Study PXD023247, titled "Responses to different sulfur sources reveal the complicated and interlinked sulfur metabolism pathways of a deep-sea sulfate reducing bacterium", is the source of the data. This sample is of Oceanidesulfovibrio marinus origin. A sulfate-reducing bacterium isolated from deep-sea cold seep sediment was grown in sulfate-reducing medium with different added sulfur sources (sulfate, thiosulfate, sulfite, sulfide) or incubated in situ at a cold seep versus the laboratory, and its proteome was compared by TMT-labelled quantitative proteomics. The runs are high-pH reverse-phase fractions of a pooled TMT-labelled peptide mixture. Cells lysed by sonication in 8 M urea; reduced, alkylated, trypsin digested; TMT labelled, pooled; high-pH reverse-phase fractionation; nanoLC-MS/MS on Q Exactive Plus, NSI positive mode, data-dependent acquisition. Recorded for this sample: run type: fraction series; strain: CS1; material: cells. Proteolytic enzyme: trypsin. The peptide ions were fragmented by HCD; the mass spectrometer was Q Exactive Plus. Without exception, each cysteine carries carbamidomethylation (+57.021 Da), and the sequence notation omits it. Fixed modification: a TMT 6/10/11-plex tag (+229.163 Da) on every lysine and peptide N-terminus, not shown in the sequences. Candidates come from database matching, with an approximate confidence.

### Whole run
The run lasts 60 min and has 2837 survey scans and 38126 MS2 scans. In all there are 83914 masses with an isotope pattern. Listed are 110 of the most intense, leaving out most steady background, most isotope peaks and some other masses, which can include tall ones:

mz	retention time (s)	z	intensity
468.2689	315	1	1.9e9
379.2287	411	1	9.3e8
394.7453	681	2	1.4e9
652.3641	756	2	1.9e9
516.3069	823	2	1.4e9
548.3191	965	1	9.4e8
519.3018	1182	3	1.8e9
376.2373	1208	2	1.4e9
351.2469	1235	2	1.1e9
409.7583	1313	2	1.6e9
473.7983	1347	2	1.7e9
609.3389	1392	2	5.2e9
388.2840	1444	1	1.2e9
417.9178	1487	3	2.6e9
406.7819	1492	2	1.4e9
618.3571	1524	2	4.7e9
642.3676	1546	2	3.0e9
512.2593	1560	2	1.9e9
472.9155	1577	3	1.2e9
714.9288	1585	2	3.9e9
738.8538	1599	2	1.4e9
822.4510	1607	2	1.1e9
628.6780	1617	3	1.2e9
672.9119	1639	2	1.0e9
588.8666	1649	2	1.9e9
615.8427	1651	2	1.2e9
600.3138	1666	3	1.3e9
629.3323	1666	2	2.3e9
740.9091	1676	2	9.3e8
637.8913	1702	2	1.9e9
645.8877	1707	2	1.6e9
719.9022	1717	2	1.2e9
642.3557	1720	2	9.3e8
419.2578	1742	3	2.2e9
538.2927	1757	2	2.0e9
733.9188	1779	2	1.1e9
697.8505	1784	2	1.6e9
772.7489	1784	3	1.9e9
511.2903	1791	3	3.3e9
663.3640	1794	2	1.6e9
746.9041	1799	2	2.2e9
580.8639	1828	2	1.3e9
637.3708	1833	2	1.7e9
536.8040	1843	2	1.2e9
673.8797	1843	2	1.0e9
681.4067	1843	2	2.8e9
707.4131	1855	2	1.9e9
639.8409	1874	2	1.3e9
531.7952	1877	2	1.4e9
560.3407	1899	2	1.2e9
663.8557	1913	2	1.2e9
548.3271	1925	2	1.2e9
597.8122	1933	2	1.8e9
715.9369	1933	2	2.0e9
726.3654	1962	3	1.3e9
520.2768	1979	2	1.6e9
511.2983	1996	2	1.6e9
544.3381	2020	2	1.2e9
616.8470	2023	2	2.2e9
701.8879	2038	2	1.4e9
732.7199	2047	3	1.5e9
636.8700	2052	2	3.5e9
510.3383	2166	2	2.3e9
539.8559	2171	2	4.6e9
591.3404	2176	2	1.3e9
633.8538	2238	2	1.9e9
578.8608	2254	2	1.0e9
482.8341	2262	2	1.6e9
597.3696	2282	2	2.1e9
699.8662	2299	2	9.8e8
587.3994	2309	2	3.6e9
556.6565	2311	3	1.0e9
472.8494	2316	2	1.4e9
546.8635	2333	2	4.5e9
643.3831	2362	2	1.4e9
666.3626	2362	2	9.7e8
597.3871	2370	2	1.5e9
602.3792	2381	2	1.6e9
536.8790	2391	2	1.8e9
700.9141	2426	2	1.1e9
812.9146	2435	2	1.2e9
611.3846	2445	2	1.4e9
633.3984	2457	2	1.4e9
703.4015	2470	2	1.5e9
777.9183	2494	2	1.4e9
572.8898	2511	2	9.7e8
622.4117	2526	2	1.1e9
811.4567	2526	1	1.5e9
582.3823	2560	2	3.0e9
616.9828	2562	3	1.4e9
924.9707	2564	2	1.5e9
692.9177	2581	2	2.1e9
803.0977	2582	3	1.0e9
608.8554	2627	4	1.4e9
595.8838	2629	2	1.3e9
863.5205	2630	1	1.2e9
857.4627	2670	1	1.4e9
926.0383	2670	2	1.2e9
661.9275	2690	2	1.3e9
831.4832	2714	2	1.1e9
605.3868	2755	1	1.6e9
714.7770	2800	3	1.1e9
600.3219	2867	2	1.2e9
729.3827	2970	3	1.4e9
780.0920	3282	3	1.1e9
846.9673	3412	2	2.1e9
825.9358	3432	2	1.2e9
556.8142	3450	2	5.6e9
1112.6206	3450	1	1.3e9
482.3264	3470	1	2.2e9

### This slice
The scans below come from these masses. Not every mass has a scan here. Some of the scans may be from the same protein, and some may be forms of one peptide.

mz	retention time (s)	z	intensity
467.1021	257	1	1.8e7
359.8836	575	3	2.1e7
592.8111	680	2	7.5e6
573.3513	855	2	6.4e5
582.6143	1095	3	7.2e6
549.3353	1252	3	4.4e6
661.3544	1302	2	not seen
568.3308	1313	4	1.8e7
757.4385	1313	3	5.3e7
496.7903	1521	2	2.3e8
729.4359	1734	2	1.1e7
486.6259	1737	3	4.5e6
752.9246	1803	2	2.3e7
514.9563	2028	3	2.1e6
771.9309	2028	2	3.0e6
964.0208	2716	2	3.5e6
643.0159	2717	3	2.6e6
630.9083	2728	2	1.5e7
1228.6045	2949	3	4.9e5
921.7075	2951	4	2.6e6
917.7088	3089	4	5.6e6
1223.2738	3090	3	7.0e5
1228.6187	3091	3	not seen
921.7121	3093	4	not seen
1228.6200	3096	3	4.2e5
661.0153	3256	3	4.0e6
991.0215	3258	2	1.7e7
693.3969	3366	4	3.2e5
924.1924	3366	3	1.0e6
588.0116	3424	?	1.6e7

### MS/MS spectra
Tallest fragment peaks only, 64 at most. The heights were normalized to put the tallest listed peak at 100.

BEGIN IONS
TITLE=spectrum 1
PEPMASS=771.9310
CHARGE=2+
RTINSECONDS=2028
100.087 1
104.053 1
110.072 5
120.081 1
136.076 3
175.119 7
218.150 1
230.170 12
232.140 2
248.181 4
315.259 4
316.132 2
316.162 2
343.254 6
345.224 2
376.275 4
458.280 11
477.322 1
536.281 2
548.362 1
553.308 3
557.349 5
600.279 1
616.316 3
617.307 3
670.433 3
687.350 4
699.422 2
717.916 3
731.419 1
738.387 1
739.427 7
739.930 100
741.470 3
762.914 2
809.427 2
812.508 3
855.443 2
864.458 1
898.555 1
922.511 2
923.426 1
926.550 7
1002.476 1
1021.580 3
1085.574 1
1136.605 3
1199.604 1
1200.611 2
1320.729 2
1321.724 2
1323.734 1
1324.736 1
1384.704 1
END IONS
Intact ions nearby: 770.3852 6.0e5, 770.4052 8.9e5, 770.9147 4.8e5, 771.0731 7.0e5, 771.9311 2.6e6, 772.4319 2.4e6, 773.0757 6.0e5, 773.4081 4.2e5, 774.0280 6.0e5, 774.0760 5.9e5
Candidate peptides:
1) IDVIAANPPTM[Oxidation]R | 0.99
Peak labels: 175.12: y1, 617.31: y5, 1085.57: y10, 1200.61: y11, 343.25: b1, 458.28: b2, 557.35: b3, 670.43: b4, 741.47: b5, 812.51: b6, 926.55: b7, 553.31: y5-CH4SO, 600.28: y5-NH3, 738.39: y7-CH4SO, 809.43: y8-CH4SO, 922.51: y9-CH4SO, 1021.58: y10-CH4SO, 1136.61: y11-CH4SO, 315.26: a1, 898.56: a7, 739.93: prec-CH4SO(2+), 104.05: M immonium, 230.17: whole tag

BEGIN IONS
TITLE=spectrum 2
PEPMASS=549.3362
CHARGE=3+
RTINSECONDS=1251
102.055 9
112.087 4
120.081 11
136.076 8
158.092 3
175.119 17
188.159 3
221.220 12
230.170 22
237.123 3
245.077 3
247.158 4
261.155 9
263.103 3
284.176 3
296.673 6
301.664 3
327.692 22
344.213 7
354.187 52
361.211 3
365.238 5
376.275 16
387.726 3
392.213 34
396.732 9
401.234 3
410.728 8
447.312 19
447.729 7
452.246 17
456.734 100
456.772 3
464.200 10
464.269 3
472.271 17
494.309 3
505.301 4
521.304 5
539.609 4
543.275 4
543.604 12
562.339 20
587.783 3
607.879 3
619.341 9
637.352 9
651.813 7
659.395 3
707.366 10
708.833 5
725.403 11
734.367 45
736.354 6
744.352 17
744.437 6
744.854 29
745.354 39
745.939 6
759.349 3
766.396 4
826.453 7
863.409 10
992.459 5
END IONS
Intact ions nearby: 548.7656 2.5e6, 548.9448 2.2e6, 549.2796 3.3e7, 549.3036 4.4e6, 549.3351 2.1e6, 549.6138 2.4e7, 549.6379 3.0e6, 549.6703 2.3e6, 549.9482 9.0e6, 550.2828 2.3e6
Candidate peptides:
1) MAPTKPADK | 0.85
Peak labels: 376.28: y1, 562.34: y3, 659.40: y4, 607.88: y7(2+), 361.21: b1, 494.31: b5(2+), 230.17: whole tag

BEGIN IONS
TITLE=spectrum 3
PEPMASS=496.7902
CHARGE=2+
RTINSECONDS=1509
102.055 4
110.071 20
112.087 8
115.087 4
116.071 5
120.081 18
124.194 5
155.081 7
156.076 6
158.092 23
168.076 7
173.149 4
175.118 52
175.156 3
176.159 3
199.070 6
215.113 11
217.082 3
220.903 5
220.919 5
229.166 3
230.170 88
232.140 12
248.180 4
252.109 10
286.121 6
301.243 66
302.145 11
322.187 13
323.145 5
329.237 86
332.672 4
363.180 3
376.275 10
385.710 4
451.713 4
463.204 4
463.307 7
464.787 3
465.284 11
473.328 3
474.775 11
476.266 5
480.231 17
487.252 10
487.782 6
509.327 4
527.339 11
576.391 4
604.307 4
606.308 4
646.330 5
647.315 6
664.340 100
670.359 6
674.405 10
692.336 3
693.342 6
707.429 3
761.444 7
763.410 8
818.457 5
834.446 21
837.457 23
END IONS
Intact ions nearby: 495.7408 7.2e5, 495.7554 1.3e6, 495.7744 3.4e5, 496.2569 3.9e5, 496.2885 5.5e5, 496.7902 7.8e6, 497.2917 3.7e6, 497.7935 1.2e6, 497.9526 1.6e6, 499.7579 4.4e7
Candidate peptides:
1) VPTFSGR | 0.95
Peak labels: 175.12: y1, 232.14: y2, 664.34: y6, 332.67: y6(2+), 329.24: b1, 527.34: b3, 674.41: b4, 761.44: b5, 818.46: b6, 158.09: y1-NH3, 215.11: y2-NH3, 302.15: y3-NH3, 646.33: y6-H2O, 647.32: y6-NH3, 509.33: b3-H2O, 301.24: a1, 487.78: prec-H2O(2+), 112.09: R-NH3 immonium, 120.08: F immonium, 230.17: whole tag

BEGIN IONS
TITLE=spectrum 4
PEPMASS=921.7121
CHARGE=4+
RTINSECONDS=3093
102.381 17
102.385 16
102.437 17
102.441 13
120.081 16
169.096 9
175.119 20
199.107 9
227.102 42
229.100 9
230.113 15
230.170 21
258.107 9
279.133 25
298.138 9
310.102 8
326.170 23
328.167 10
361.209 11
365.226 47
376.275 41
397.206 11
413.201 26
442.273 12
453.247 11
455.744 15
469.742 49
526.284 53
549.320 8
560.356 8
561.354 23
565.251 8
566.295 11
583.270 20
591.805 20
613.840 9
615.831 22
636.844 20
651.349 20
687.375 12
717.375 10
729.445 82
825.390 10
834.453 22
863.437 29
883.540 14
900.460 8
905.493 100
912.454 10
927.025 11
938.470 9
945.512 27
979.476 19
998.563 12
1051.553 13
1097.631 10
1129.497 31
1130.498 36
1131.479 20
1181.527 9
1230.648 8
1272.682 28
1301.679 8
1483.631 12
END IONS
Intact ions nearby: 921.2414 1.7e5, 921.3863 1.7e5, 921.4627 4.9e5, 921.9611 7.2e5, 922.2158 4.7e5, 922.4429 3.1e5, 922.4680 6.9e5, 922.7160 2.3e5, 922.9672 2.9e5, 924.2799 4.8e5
Candidate peptides:
1) AVADTFAPEVAADM[Oxidation]GGGFTQETPMVSEPAGQK | 0.90
Peak labels: 376.28: y1, 561.35: y3, 729.45: y5, 365.23: y5(2+), 945.51: y7, 1272.68: y10, 636.84: y10(2+), 834.45: b6, 905.49: b7, 1230.65: b10, 1301.68: b11, 258.11: internal-AAD, 298.14: internal-APE, 326.17: internal-PEV, 328.17: internal-PMV, 397.21: internal-APEV, 413.20: internal-VSEP, 583.27: internal-PEVAAD, 120.08: F immonium, 230.17: whole tag

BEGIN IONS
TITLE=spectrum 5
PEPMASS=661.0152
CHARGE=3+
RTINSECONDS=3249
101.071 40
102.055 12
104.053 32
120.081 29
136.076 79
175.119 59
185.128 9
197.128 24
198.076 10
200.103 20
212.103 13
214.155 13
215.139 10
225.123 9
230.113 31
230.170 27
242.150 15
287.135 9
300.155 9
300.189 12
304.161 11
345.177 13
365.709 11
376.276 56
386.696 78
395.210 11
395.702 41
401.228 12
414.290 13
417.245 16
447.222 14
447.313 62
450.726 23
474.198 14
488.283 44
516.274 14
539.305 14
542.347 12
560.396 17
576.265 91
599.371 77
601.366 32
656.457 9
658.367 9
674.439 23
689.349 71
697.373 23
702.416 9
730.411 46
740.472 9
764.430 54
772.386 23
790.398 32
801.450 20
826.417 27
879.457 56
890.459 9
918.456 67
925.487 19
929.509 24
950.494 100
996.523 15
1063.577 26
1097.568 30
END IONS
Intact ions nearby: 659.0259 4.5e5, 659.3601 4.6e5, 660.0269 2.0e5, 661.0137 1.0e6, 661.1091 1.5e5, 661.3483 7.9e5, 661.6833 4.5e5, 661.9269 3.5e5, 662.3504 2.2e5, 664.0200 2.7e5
Candidate peptides:
1) GCELTQIADYLALER | 0.99
Peak labels: 175.12: y1, 304.16: y2, 417.25: y3, 488.28: y4, 601.37: y5, 764.43: y6, 879.46: y7, 950.49: y8, 1063.58: y9, 447.22: b2, 576.27: b3, 689.35: b4, 790.40: b5, 918.46: b6, 287.14: y2-NH3, 772.39: b5-H2O, 890.46: a6, 185.13: internal-IA, 197.13: internal-LT-H2O, 212.10: internal-TQ-H2O, 214.16: internal-QI-CO, 215.14: internal-LT, 230.11: internal-TQ, 242.15: internal-QI, 300.16: internal-IAD, 101.07: Q immonium, 102.06: E immonium, 136.08: Y immonium, 230.17: whole tag
Apparently also in the isolation window: LAQGMAQLQSATITAVESAGLGHR/4 at m/z 660.61, with 414.29: b2, 539.31: y5, 542.35: b3, 599.37: b4, 697.37: y7, 730.41: b5, 801.45: b6, 826.42: y8, 925.49: y9, 929.51: b7, 996.52: y10, 1097.57: y11

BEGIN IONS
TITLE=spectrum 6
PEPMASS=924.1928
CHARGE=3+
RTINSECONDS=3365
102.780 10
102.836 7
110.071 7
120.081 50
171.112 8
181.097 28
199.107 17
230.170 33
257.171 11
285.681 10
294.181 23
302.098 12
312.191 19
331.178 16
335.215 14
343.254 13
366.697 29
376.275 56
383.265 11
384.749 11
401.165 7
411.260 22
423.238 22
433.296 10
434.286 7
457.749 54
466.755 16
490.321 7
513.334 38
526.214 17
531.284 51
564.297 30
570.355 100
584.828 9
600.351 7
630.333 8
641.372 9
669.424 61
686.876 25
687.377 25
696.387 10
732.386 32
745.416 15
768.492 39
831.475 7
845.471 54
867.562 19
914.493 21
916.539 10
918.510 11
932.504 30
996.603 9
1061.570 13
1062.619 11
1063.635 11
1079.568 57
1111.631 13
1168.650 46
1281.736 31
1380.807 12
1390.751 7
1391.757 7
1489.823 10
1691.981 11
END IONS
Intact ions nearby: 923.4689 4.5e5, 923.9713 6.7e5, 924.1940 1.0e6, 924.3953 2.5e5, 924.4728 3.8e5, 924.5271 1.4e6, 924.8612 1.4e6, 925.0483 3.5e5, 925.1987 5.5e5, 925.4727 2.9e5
Candidate peptides:
1) GYNPAISFPTLVIGDEVVVGHK | 0.99
Peak labels: 376.28: y1, 513.33: y2, 257.17: y2(2+), 570.36: y3, 285.68: y3(2+), 669.42: y4, 335.22: y4(2+), 768.49: y5, 384.75: y5(2+), 867.56: y6, 434.29: y6(2+), 996.60: y7, 1111.63: y8, 1168.65: y9, 584.83: y9(2+), 1281.74: y10, 641.37: y10(2+), 1380.81: y11, 1691.98: y14, 564.30: b3, 732.39: b5, 845.47: b6, 932.50: b7, 1079.57: b8, 1390.75: b11, 1489.82: b12, 914.49: b7-H2O, 1061.57: b8-H2O, 918.51: prec-NH3(3+), 171.11: internal-IG, 181.10: internal-PT-H2O, 199.11: internal-PT, 294.18: internal-PTL-H2O, 302.10: internal-GDE, 312.19: internal-PTL, 383.27: internal-LVIG, 401.17: internal-GDEV, 411.26: internal-PTLV, 110.07: H immonium, 120.08: F immonium, 230.17: whole tag, 1391.76: b11 isotope

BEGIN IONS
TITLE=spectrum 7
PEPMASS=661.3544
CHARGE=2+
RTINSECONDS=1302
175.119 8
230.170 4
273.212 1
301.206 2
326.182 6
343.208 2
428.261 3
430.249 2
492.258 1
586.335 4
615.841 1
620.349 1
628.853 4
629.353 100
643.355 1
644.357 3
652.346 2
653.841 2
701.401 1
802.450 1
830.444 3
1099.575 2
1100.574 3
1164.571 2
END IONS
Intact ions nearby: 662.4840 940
Candidate peptides:
1) AEGTLEM[Oxidation]GIR | 0.85
Peak labels: 175.12: y1, 492.26: y4, 301.21: b1, 430.25: b2, 701.40: b5, 830.44: b6, 428.26: y4-CH4SO, 273.21: a1, 802.45: a6, 629.35: prec-CH4SO(2+), 652.35: prec-H2O(2+), 230.17: whole tag

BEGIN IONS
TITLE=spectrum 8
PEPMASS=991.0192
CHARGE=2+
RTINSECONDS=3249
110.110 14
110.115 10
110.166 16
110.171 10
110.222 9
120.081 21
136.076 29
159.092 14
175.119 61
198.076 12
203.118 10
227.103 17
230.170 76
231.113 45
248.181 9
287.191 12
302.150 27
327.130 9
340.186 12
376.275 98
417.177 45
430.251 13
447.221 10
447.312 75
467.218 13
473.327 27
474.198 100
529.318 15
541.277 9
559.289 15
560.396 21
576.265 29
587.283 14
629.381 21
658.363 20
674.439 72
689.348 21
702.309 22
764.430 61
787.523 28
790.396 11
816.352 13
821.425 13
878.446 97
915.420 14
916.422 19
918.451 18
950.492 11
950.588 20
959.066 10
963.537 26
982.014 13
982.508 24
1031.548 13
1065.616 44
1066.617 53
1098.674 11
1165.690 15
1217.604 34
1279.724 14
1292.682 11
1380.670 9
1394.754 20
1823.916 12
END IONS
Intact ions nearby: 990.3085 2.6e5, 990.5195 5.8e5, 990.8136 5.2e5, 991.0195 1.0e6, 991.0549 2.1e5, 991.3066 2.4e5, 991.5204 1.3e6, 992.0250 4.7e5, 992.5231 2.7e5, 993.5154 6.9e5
Same neutral mass as scan 5, in a different charge state and at about the same time. Shared peaks include scan 5's b2, b3, b4, b5, b6, y1, y6 and y8.
Candidate peptides:
1) GCELTQIADYLALER | 0.99
Peak labels: 175.12: y1, 764.43: y6, 950.49: y8, 1292.68: y11, 287.19: b1, 447.22: b2, 576.27: b3, 689.35: b4, 790.40: b5, 918.45: b6, 1031.55: b7, 1217.60: b9, 1380.67: b10, 982.01: prec-H2O(2+), 982.51: prec-NH3(2+), 136.08: Y immonium, 230.17: whole tag

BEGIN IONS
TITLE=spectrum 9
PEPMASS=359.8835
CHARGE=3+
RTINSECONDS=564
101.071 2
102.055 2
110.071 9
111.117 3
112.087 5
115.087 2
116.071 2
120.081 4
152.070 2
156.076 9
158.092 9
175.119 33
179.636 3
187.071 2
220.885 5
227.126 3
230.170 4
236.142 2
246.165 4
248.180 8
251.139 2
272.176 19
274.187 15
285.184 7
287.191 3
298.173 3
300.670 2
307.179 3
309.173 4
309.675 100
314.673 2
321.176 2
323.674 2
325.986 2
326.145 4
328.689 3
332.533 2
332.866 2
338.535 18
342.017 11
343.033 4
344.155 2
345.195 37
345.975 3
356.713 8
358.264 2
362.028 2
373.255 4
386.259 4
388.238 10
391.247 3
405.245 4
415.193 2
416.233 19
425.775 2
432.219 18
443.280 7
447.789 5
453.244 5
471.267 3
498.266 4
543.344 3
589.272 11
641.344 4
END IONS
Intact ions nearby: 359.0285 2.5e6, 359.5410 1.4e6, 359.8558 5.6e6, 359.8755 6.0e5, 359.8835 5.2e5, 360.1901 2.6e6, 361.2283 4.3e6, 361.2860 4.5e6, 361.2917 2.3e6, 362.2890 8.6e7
Candidate peptides: unidentified

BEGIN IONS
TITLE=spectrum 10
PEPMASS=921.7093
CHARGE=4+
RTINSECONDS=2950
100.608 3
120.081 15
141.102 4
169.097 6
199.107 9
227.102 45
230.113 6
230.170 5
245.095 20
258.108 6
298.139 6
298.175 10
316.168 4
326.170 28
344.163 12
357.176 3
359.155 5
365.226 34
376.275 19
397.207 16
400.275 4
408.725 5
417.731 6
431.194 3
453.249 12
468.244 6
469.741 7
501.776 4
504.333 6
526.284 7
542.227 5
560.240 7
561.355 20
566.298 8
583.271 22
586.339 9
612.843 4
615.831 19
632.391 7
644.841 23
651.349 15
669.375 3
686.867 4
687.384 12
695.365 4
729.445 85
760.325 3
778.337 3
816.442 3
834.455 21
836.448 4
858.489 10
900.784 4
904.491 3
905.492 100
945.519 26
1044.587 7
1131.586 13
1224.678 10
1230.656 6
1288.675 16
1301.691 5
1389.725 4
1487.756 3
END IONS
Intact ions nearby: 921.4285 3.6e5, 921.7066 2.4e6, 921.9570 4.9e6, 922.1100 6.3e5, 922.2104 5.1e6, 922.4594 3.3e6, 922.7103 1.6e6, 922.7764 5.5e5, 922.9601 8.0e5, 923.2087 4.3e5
Same precursor as scan 4, but 2 min earlier. A modification may sit on another residue here, which would move the fragments between the two sites. Recurring here: scan 4's b7, b10, b11, y1, y3, y5, y5(2+) and y7.
Candidate peptides:
1) AVADTFAPEVAADMGGGFTQETPM[Oxidation]VSEPAGQK | 0.99
Peak labels: 376.28: y1, 504.33: y2, 561.36: y3, 632.39: y4, 729.45: y5, 365.23: y5(2+), 858.49: y6, 945.52: y7, 1044.59: y8, 1288.68: y10, 644.84: y10(2+), 1389.73: y11, 695.37: y11(2+), 400.28: b2, 586.34: b4, 687.38: b5, 834.46: b6, 905.49: b7, 1131.59: b9, 1230.66: b10, 1301.69: b11, 1487.76: b13, 1224.68: y10-CH4SO, 612.84: y10-CH4SO(2+), 669.38: b5-H2O, 816.44: b6-H2O, 141.10: internal-AP-CO, 169.10: internal-AP, 199.11: internal-TP, 227.10: internal-PE, 230.11: internal-TQ, 245.10: internal-PM[Oxidation], 258.11: internal-QE, 298.14: internal-APE, 316.17: internal-FAP, 326.17: internal-PEV, 344.16: internal-PM[Oxidation]V, 357.18: internal-VAAD, 359.16: internal-TQE, 397.21: internal-APEV, 431.19: internal-PM[Oxidation]VS, 468.24: internal-PEVAA, 560.24: internal-PM[Oxidation]VSE, 583.27: internal-PEVAAD, 120.08: F immonium, 230.17: whole tag

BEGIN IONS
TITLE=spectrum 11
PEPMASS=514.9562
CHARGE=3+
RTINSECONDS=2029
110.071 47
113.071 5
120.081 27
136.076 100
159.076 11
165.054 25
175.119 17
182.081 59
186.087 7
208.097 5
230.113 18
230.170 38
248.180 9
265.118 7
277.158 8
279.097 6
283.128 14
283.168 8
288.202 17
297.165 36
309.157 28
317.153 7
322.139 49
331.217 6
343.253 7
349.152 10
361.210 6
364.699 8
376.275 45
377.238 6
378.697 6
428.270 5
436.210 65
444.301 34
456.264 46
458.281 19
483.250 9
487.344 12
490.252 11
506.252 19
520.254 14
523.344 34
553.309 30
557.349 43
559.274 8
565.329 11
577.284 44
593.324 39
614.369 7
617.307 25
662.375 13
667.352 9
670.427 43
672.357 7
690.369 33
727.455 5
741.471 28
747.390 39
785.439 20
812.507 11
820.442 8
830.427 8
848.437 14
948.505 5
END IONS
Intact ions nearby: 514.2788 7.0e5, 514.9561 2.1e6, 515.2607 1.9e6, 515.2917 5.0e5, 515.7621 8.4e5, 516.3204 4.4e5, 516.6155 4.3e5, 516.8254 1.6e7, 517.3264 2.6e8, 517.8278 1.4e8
Same neutral mass as scan 1, in a different charge state and at about the same time. Recurring here: that scan's b1, b2, b3, b4, b5, b6, y1 and y5.
Candidate peptides:
1) IDVIAANPPTM[Oxidation]R | 0.99
Peak labels: 175.12: y1, 520.25: y4, 617.31: y5, 309.16: y5(2+), 343.25: b1, 458.28: b2, 557.35: b3, 670.43: b4, 741.47: b5, 812.51: b6, 553.31: y5-CH4SO, 277.16: y5-CH4SO(2+), 667.35: y6-CH4SO, 230.17: whole tag

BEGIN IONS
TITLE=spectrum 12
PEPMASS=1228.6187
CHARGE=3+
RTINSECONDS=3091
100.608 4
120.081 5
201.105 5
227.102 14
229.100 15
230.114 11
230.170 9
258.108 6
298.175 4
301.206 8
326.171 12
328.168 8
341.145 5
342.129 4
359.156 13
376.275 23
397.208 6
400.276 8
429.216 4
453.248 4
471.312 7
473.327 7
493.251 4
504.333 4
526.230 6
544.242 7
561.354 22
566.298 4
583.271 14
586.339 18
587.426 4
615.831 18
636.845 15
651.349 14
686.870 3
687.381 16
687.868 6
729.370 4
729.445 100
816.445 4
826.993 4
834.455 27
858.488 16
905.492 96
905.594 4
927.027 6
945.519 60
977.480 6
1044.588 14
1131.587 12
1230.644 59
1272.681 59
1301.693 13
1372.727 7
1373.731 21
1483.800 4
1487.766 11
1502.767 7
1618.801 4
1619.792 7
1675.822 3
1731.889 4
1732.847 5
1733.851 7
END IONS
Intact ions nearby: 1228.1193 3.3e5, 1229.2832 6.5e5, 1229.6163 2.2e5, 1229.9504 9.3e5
The same neutral mass as scan 4, in a different charge state and at about the same time. The peaks in common include scan 4's b10, b11, y1, y3, y5, y7, y10 and y10(2+).
Candidate peptides:
1) AVADTFAPEVAADM[Oxidation]GGGFTQETPMVSEPAGQK | 0.90
Peak labels: 376.28: y1, 504.33: y2, 561.35: y3, 729.45: y5, 858.49: y6, 945.52: y7, 1044.59: y8, 1272.68: y10, 636.85: y10(2+), 1373.73: y11, 1502.77: y12, 1731.89: y14, 301.21: b1, 400.28: b2, 471.31: b3, 586.34: b4, 687.38: b5, 834.46: b6, 905.49: b7, 1131.59: b9, 1230.64: b10, 1301.69: b11, 1372.73: b12, 1487.77: b13, 816.45: b6-H2O, 201.11: internal-PM-CO, 227.10: internal-PE, 229.10: internal-PM, 230.11: internal-TQ, 258.11: internal-QE, 326.17: internal-PEV, 328.17: internal-PMV, 341.15: internal-TQE-H2O, 359.16: internal-TQE, 397.21: internal-APEV, 429.22: internal-TPMV, 544.24: internal-PMVSE, 583.27: internal-PEVAAD, 120.08: F immonium, 230.17: whole tag

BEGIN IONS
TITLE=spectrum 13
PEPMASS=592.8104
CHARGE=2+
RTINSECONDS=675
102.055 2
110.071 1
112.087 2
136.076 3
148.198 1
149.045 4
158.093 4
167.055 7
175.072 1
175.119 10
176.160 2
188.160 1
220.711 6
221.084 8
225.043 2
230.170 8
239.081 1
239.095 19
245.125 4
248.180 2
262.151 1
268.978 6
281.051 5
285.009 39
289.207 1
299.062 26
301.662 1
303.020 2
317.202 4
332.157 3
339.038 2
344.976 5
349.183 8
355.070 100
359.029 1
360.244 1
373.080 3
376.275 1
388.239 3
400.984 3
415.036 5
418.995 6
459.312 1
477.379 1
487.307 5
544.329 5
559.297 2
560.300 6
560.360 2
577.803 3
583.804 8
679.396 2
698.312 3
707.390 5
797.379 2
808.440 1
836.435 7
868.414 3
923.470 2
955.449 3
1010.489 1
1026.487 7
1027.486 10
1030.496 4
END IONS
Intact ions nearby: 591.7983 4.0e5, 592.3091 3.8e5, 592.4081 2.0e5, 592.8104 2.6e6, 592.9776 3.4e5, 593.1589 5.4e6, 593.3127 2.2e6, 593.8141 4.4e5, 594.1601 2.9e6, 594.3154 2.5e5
Candidate peptides:
1) SAVGYESSR | 0.99
Peak labels: 175.12: y1, 262.15: y2, 349.18: y3, 698.31: y6, 797.38: y7, 868.41: y8, 317.20: b1, 388.24: b2, 487.31: b3, 544.33: b4, 707.39: b5, 836.44: b6, 923.47: b7, 1010.49: b8, 158.09: y1-NH3, 245.13: y2-NH3, 332.16: y3-NH3, 289.21: a1, 360.24: a2, 459.31: a3, 679.40: a5, 808.44: a6, 583.80: prec-H2O(2+), 102.06: E immonium, 112.09: R-NH3 immonium, 136.08: Y immonium, 230.17: whole tag

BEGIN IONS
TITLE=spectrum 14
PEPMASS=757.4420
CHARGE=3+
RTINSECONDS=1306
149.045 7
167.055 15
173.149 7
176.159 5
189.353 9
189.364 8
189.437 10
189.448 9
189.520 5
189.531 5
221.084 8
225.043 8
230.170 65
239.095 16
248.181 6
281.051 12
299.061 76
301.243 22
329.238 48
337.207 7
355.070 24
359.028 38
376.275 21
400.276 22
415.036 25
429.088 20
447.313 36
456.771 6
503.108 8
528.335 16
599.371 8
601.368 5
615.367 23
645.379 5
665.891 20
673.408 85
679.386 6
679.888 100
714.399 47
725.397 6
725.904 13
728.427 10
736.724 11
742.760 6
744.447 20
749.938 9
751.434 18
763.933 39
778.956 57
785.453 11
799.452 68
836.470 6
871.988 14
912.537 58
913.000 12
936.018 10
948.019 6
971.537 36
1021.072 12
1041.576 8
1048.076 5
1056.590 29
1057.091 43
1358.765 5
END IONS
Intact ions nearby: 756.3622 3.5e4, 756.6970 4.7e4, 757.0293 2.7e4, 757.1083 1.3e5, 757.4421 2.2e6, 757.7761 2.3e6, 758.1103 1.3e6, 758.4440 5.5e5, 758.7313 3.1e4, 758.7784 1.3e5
Candidate peptides:
1) VAQADTGKEPAAPEAK | 0.90
Peak labels: 376.28: y1, 447.31: y2, 673.41: y4, 337.21: y4(2+), 744.45: y5, 912.54: y7, 456.77: y7(2+), 1041.58: y8, 778.96: y11(2+), 836.47: y12(2+), 871.99: y13(2+), 936.02: y14(2+), 971.54: y15(2+), 329.24: b1, 400.28: b2, 528.34: b3, 599.37: b4, 714.40: b5, 615.37: b8(2+), 1358.77: b9, 679.89: b9(2+), 763.93: b11(2+), 799.45: b12(2+), 948.02: b15(2+), 301.24: a1, 751.43: prec-H2O(3+), 645.38: internal-TGKE, 230.17: whole tag

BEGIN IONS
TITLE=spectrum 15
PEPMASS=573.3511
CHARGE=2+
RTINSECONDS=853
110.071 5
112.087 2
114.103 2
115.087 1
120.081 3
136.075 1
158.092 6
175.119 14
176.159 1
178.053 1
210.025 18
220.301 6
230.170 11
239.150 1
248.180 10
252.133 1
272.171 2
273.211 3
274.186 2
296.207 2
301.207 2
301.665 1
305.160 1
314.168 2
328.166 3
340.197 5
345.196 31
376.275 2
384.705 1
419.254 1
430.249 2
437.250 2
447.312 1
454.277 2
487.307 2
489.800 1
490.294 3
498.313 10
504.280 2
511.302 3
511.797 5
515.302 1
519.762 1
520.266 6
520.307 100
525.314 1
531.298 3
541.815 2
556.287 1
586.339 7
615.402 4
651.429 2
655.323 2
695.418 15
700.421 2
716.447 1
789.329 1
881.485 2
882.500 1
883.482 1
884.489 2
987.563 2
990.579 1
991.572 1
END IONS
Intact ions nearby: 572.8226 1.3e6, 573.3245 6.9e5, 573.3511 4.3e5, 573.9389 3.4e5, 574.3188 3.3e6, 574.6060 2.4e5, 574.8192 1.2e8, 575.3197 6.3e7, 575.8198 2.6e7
Candidate peptides:
1) AETPAAK | 0.35
Peak labels: 376.28: y1, 447.31: y2, 615.40: y4, 716.45: y5, 301.21: b1, 430.25: b2, 531.30: b3, 273.21: a1, 230.17: whole tag

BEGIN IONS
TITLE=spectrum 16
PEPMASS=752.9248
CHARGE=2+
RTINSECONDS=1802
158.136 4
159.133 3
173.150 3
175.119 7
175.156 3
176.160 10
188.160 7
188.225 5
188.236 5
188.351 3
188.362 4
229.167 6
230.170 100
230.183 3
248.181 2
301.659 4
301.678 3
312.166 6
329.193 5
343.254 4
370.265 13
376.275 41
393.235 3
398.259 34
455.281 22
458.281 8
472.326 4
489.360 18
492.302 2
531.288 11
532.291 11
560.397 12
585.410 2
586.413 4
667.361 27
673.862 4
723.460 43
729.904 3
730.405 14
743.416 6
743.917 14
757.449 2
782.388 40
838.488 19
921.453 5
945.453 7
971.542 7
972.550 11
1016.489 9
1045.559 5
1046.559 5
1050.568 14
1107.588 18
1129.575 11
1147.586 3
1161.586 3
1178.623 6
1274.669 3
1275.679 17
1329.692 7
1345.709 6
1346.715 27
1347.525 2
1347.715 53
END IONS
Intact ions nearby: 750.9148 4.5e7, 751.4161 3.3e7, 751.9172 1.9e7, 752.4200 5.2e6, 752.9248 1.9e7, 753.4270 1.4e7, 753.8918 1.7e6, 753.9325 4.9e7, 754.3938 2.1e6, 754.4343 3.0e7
Candidate peptides:
1) PAGPDDYALK | 0.99
Peak labels: 376.28: y1, 489.36: y2, 560.40: y3, 723.46: y4, 838.49: y5, 1050.57: y7, 1107.59: y8, 1178.62: y9, 398.26: b2, 455.28: b3, 667.36: b5, 782.39: b6, 945.45: b7, 1016.49: b8, 1129.58: b9, 370.27: a2, 743.92: prec-H2O(2+), 230.17: whole tag

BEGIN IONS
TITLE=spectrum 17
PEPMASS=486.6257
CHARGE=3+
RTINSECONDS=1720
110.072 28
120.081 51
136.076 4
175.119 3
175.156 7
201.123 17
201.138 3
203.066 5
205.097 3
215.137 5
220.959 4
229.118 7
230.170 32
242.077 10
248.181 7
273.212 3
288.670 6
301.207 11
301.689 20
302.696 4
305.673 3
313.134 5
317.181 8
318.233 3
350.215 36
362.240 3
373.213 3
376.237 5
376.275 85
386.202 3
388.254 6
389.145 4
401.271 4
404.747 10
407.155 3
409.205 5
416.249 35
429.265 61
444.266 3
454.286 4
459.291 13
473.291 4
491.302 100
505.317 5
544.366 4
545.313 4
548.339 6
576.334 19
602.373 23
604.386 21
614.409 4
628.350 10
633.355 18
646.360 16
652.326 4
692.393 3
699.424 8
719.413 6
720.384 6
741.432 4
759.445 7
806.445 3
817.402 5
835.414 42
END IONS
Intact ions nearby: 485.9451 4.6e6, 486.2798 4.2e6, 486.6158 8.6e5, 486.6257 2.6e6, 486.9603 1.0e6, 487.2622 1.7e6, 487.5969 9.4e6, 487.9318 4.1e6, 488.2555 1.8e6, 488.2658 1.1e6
Candidate peptides:
1) DVTTLPPEK | 0.99
Peak labels: 376.28: y1, 505.32: y2, 602.37: y3, 301.69: y3(2+), 699.42: y4, 350.22: y4(2+), 444.27: b2, 545.31: b3, 646.36: b4, 759.45: b5, 548.34: y8-H2O(2+), 628.35: b4-H2O, 741.43: b5-H2O, 230.17: whole tag

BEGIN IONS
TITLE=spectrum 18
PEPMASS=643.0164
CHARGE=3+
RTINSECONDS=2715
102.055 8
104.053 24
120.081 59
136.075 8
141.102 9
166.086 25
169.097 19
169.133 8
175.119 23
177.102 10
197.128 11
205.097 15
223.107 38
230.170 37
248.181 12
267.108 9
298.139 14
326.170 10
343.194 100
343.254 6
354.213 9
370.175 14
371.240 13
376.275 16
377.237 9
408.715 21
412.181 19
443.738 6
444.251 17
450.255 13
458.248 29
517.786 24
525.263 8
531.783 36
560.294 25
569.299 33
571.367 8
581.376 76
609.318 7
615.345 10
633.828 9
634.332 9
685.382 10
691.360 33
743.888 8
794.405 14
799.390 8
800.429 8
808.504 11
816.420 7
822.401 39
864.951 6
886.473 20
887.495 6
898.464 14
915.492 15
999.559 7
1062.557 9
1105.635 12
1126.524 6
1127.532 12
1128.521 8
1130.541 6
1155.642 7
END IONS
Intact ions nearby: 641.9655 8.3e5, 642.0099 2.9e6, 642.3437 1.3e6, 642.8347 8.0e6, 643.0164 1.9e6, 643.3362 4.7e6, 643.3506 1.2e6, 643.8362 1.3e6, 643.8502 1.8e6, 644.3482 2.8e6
Candidate peptides:
1) GYPSGMPAENIPLPVR | 0.99
Peak labels: 175.12: y1, 371.24: y3, 581.38: y5, 808.50: y7, 1105.64: y10, 450.26: b2, 634.33: b4, 691.36: b5, 822.40: b6, 354.21: y3-NH3, 794.41: a6, 298.14: internal-PAE, 412.18: internal-PAEN, 525.26: internal-PAENI, 102.06: E immonium, 104.05: M immonium, 136.08: Y immonium, 230.17: whole tag

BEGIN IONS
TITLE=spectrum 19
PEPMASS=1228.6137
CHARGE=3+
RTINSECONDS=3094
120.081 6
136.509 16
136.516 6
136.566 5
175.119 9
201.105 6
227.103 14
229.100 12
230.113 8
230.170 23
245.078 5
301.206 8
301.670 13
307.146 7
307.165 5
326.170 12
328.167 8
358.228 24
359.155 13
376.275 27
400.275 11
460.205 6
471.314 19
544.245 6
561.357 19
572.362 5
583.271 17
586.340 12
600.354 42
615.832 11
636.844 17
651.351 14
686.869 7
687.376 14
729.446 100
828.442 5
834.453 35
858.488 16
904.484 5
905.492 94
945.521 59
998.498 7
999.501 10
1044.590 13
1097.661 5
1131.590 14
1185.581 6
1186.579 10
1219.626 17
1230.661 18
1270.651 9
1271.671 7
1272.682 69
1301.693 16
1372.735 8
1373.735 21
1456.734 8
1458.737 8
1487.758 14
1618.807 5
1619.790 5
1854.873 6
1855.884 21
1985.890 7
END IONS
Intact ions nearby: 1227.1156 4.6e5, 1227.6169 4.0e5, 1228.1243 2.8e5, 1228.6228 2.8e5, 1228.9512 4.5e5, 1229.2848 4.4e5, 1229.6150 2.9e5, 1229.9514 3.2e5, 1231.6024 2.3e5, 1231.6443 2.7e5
Same neutral mass as scan 4, at another charge and at about the same time. The peaks in common include that scan's b10, b11, y1, y3, y5, y7, y10 and y10(2+).
Candidate peptides:
1) AVADTFAPEVAADM[Oxidation]GGGFTQETPMVSEPAGQK | 0.90
Peak labels: 376.28: y1, 561.36: y3, 729.45: y5, 858.49: y6, 945.52: y7, 1044.59: y8, 1272.68: y10, 636.84: y10(2+), 1373.74: y11, 301.21: b1, 400.28: b2, 471.31: b3, 586.34: b4, 834.45: b6, 905.49: b7, 1131.59: b9, 1230.66: b10, 1301.69: b11, 1372.74: b12, 1487.76: b13, 201.11: internal-PM-CO, 227.10: internal-PE, 229.10: internal-PM, 230.11: internal-TQ, 326.17: internal-PEV, 328.17: internal-PMV, 359.16: internal-TQE, 460.21: internal-TQET, 544.25: internal-PMVSE, 583.27: internal-PEVAAD, 120.08: F immonium, 230.17: whole tag

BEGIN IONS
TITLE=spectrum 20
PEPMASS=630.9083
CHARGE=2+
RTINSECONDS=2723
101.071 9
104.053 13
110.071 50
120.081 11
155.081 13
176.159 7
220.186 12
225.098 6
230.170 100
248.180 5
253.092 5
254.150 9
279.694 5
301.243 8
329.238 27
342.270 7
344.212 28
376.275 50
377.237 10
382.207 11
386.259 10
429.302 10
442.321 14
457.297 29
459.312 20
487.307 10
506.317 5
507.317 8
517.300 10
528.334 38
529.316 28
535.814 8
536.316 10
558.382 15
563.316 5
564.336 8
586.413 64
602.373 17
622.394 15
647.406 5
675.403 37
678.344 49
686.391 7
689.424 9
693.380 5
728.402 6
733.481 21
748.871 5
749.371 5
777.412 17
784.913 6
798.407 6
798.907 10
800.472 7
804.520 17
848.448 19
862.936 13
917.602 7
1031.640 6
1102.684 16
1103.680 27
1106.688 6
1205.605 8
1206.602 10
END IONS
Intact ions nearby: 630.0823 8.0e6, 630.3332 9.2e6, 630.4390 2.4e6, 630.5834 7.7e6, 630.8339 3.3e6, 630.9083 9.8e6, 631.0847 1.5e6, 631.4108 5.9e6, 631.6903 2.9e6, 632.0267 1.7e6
Candidate peptides:
1) NIAFPLK | 0.55
2) NLAFPLK | 0.40
Peak labels (top candidate): 376.28: y1, 586.41: y3, 733.48: y4, 804.52: y5, 917.60: y6, 344.21: b1, 457.30: b2, 528.33: b3, 675.40: b4, 429.30: a2, 647.41: a4, 622.39: prec-NH3(2+), 120.08: F immonium, 230.17: whole tag

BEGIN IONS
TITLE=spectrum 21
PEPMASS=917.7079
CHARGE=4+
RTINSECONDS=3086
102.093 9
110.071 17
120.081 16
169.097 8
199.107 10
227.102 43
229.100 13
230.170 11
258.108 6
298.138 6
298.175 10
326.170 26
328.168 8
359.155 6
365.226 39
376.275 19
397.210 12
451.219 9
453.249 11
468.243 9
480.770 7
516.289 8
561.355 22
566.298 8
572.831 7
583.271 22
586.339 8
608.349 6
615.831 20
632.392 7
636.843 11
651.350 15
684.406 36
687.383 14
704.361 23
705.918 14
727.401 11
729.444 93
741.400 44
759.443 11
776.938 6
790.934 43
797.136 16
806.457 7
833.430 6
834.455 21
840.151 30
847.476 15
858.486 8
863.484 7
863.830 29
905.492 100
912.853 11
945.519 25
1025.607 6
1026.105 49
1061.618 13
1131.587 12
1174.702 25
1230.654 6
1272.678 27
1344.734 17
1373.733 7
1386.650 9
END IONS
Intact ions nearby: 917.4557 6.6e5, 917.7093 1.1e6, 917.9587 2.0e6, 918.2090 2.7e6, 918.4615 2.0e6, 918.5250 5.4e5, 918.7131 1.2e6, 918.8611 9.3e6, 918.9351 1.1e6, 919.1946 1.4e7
Compared with scan 10, the neutral mass is about 16.01 Da lighter. The peaks in common include scan 10's b10, y1, y3, y4, y5, y5(2+), y6 and y7. Shifted by that mass, divided by the ion's charge: that scan's y10 to 1272.68, y10(2+) to 636.84, y11 to 1373.73.
Candidate peptides:
1) AVADTFAPEVAADMGGGFTQETPMVSEPAGQK | 0.90
Peak labels: 376.28: y1, 561.36: y3, 632.39: y4, 729.44: y5, 365.23: y5(2+), 858.49: y6, 945.52: y7, 1272.68: y10, 636.84: y10(2+), 1373.73: y11, 586.34: b4, 687.38: b5, 834.46: b6, 905.49: b7, 1131.59: b9, 1230.65: b10, 806.46: a6, 258.11: internal-AAD, 298.14: internal-APE, 326.17: internal-PEV, 328.17: internal-PMV, 359.16: internal-TQE, 397.21: internal-APEV, 468.24: internal-PEVAA, 583.27: internal-PEVAAD, 120.08: F immonium, 230.17: whole tag

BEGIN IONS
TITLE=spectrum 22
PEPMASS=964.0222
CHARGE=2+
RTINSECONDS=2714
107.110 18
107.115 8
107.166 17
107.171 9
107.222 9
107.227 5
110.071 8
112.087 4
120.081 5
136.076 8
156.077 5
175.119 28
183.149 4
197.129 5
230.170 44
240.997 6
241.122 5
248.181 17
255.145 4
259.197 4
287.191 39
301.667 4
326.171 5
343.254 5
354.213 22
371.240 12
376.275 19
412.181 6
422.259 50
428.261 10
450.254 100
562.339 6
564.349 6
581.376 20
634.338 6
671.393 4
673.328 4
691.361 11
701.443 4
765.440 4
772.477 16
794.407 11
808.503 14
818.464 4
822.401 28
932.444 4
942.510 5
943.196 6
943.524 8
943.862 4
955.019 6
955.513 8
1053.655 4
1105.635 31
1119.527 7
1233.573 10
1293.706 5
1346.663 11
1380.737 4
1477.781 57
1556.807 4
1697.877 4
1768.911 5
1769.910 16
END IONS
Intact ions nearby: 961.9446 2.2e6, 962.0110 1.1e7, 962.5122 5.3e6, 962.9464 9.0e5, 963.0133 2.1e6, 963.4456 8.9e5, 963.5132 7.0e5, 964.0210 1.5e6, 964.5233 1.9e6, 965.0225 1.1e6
Same neutral mass as scan 18, in a different charge state and at about the same time. Recurring here: that scan's b4, b5, b6, y1, y3, y5, y7 and y10.
Candidate peptides:
1) GYPSGMPAENIPLPVR | 0.99
Peak labels: 175.12: y1, 371.24: y3, 581.38: y5, 808.50: y7, 1105.64: y10, 1293.71: y12, 1380.74: y13, 1477.78: y14, 287.19: b1, 450.25: b2, 634.34: b4, 691.36: b5, 822.40: b6, 1119.53: b9, 1233.57: b10, 1346.66: b11, 1556.81: b13, 354.21: y3-NH3, 564.35: y5-NH3, 259.20: a1, 422.26: a2, 794.41: a6, 955.02: prec-H2O(2+), 955.51: prec-NH3(2+), 197.13: internal-PV, 412.18: internal-PAEN, 112.09: R-NH3 immonium, 136.08: Y immonium, 230.17: whole tag

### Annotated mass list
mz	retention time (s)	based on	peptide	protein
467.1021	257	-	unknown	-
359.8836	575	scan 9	unknown	-
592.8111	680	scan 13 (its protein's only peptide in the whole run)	SAVGYESSR	fliF (rests on one peptide)
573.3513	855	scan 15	AETPAAK (only a guess)	MerR family transcriptional regulator (A0ABX6NA40), if the peptide is right
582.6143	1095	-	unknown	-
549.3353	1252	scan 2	MAPTKPADK	MerR family transcriptional regulator (A0ABX6NA40)
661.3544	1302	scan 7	AEGTLEM[Oxidation]GIR	ABC transporter ATP-binding protein (A0A6P1ZE91)
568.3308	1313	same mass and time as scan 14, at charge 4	VAQADTGKEPAAPEAK	MerR family transcriptional regulator (A0ABX6NA40)
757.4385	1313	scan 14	VAQADTGKEPAAPEAK	MerR family transcriptional regulator (A0ABX6NA40)
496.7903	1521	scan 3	VPTFSGR	MerR family transcriptional regulator (A0ABX6NA40)
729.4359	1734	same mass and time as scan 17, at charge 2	DVTTLPPEK	ABC transporter ATP-binding protein (A0A6P1ZE91)
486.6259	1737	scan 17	DVTTLPPEK	ABC transporter ATP-binding protein (A0A6P1ZE91)
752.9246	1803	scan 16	PAGPDDYALK	ABC transporter ATP-binding protein (A0A6P1ZE91)
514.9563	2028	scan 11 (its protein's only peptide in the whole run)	IDVIAANPPTM[Oxidation]R	Uncharacterized protein (A0ABX6ND38) (rests on one peptide)
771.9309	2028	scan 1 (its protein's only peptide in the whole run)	IDVIAANPPTM[Oxidation]R	Uncharacterized protein (A0ABX6ND38) (rests on one peptide)
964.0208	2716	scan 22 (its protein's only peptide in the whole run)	GYPSGMPAENIPLPVR	HD domain-containing protein (A0A6P1ZFC5) (rests on one peptide)
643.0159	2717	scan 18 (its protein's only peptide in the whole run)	GYPSGMPAENIPLPVR	HD domain-containing protein (A0A6P1ZFC5) (rests on one peptide)
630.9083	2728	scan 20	NIAFPLK (I or L uncertain)	ABC transporter ATP-binding protein (A0A6P1ZE91)
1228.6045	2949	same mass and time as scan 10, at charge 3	AVADTFAPEVAADMGGGFTQETPM[Oxidation]VSEPAGQK	MerR family transcriptional regulator (A0ABX6NA40)
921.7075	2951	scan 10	AVADTFAPEVAADMGGGFTQETPM[Oxidation]VSEPAGQK	MerR family transcriptional regulator (A0ABX6NA40)
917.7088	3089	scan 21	AVADTFAPEVAADMGGGFTQETPMVSEPAGQK	MerR family transcriptional regulator (A0ABX6NA40)
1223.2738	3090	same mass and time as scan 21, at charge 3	AVADTFAPEVAADMGGGFTQETPMVSEPAGQK	MerR family transcriptional regulator (A0ABX6NA40)
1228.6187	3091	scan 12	AVADTFAPEVAADM[Oxidation]GGGFTQETPMVSEPAGQK	MerR family transcriptional regulator (A0ABX6NA40)
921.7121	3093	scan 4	AVADTFAPEVAADM[Oxidation]GGGFTQETPMVSEPAGQK	MerR family transcriptional regulator (A0ABX6NA40)
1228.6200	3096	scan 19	AVADTFAPEVAADM[Oxidation]GGGFTQETPMVSEPAGQK	MerR family transcriptional regulator (A0ABX6NA40)
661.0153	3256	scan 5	GCELTQIADYLALER	MerR family transcriptional regulator (A0ABX6NA40)
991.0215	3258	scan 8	GCELTQIADYLALER	MerR family transcriptional regulator (A0ABX6NA40)
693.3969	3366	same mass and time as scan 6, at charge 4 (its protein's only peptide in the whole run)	GYNPAISFPTLVIGDEVVVGHK	Glutaredoxin family protein (A0A6P1ZAU1) (rests on one peptide)
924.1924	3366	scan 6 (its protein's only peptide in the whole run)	GYNPAISFPTLVIGDEVVVGHK	Glutaredoxin family protein (A0A6P1ZAU1) (rests on one peptide)
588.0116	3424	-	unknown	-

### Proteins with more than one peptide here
- Scans 2, 3, 4, 5, 8, 10, 12, 14, 19 and 21: 5 peptides of MerR family transcriptional regulator (E8L03_00330, A0ABX6NA40). These scans cover residues 226-257, 295-303, 962-977 and 1162-1183 of its 1225 residues. Scan 15 may belong here too.
- Scans 7, 16, 17 and 20: 4 peptides of ABC transporter ATP-binding protein (DQK91_16810, A0A6P1ZE91). These scans cover residues 17-26, 72-80, 101-107 and 278-287 of its 363 residues.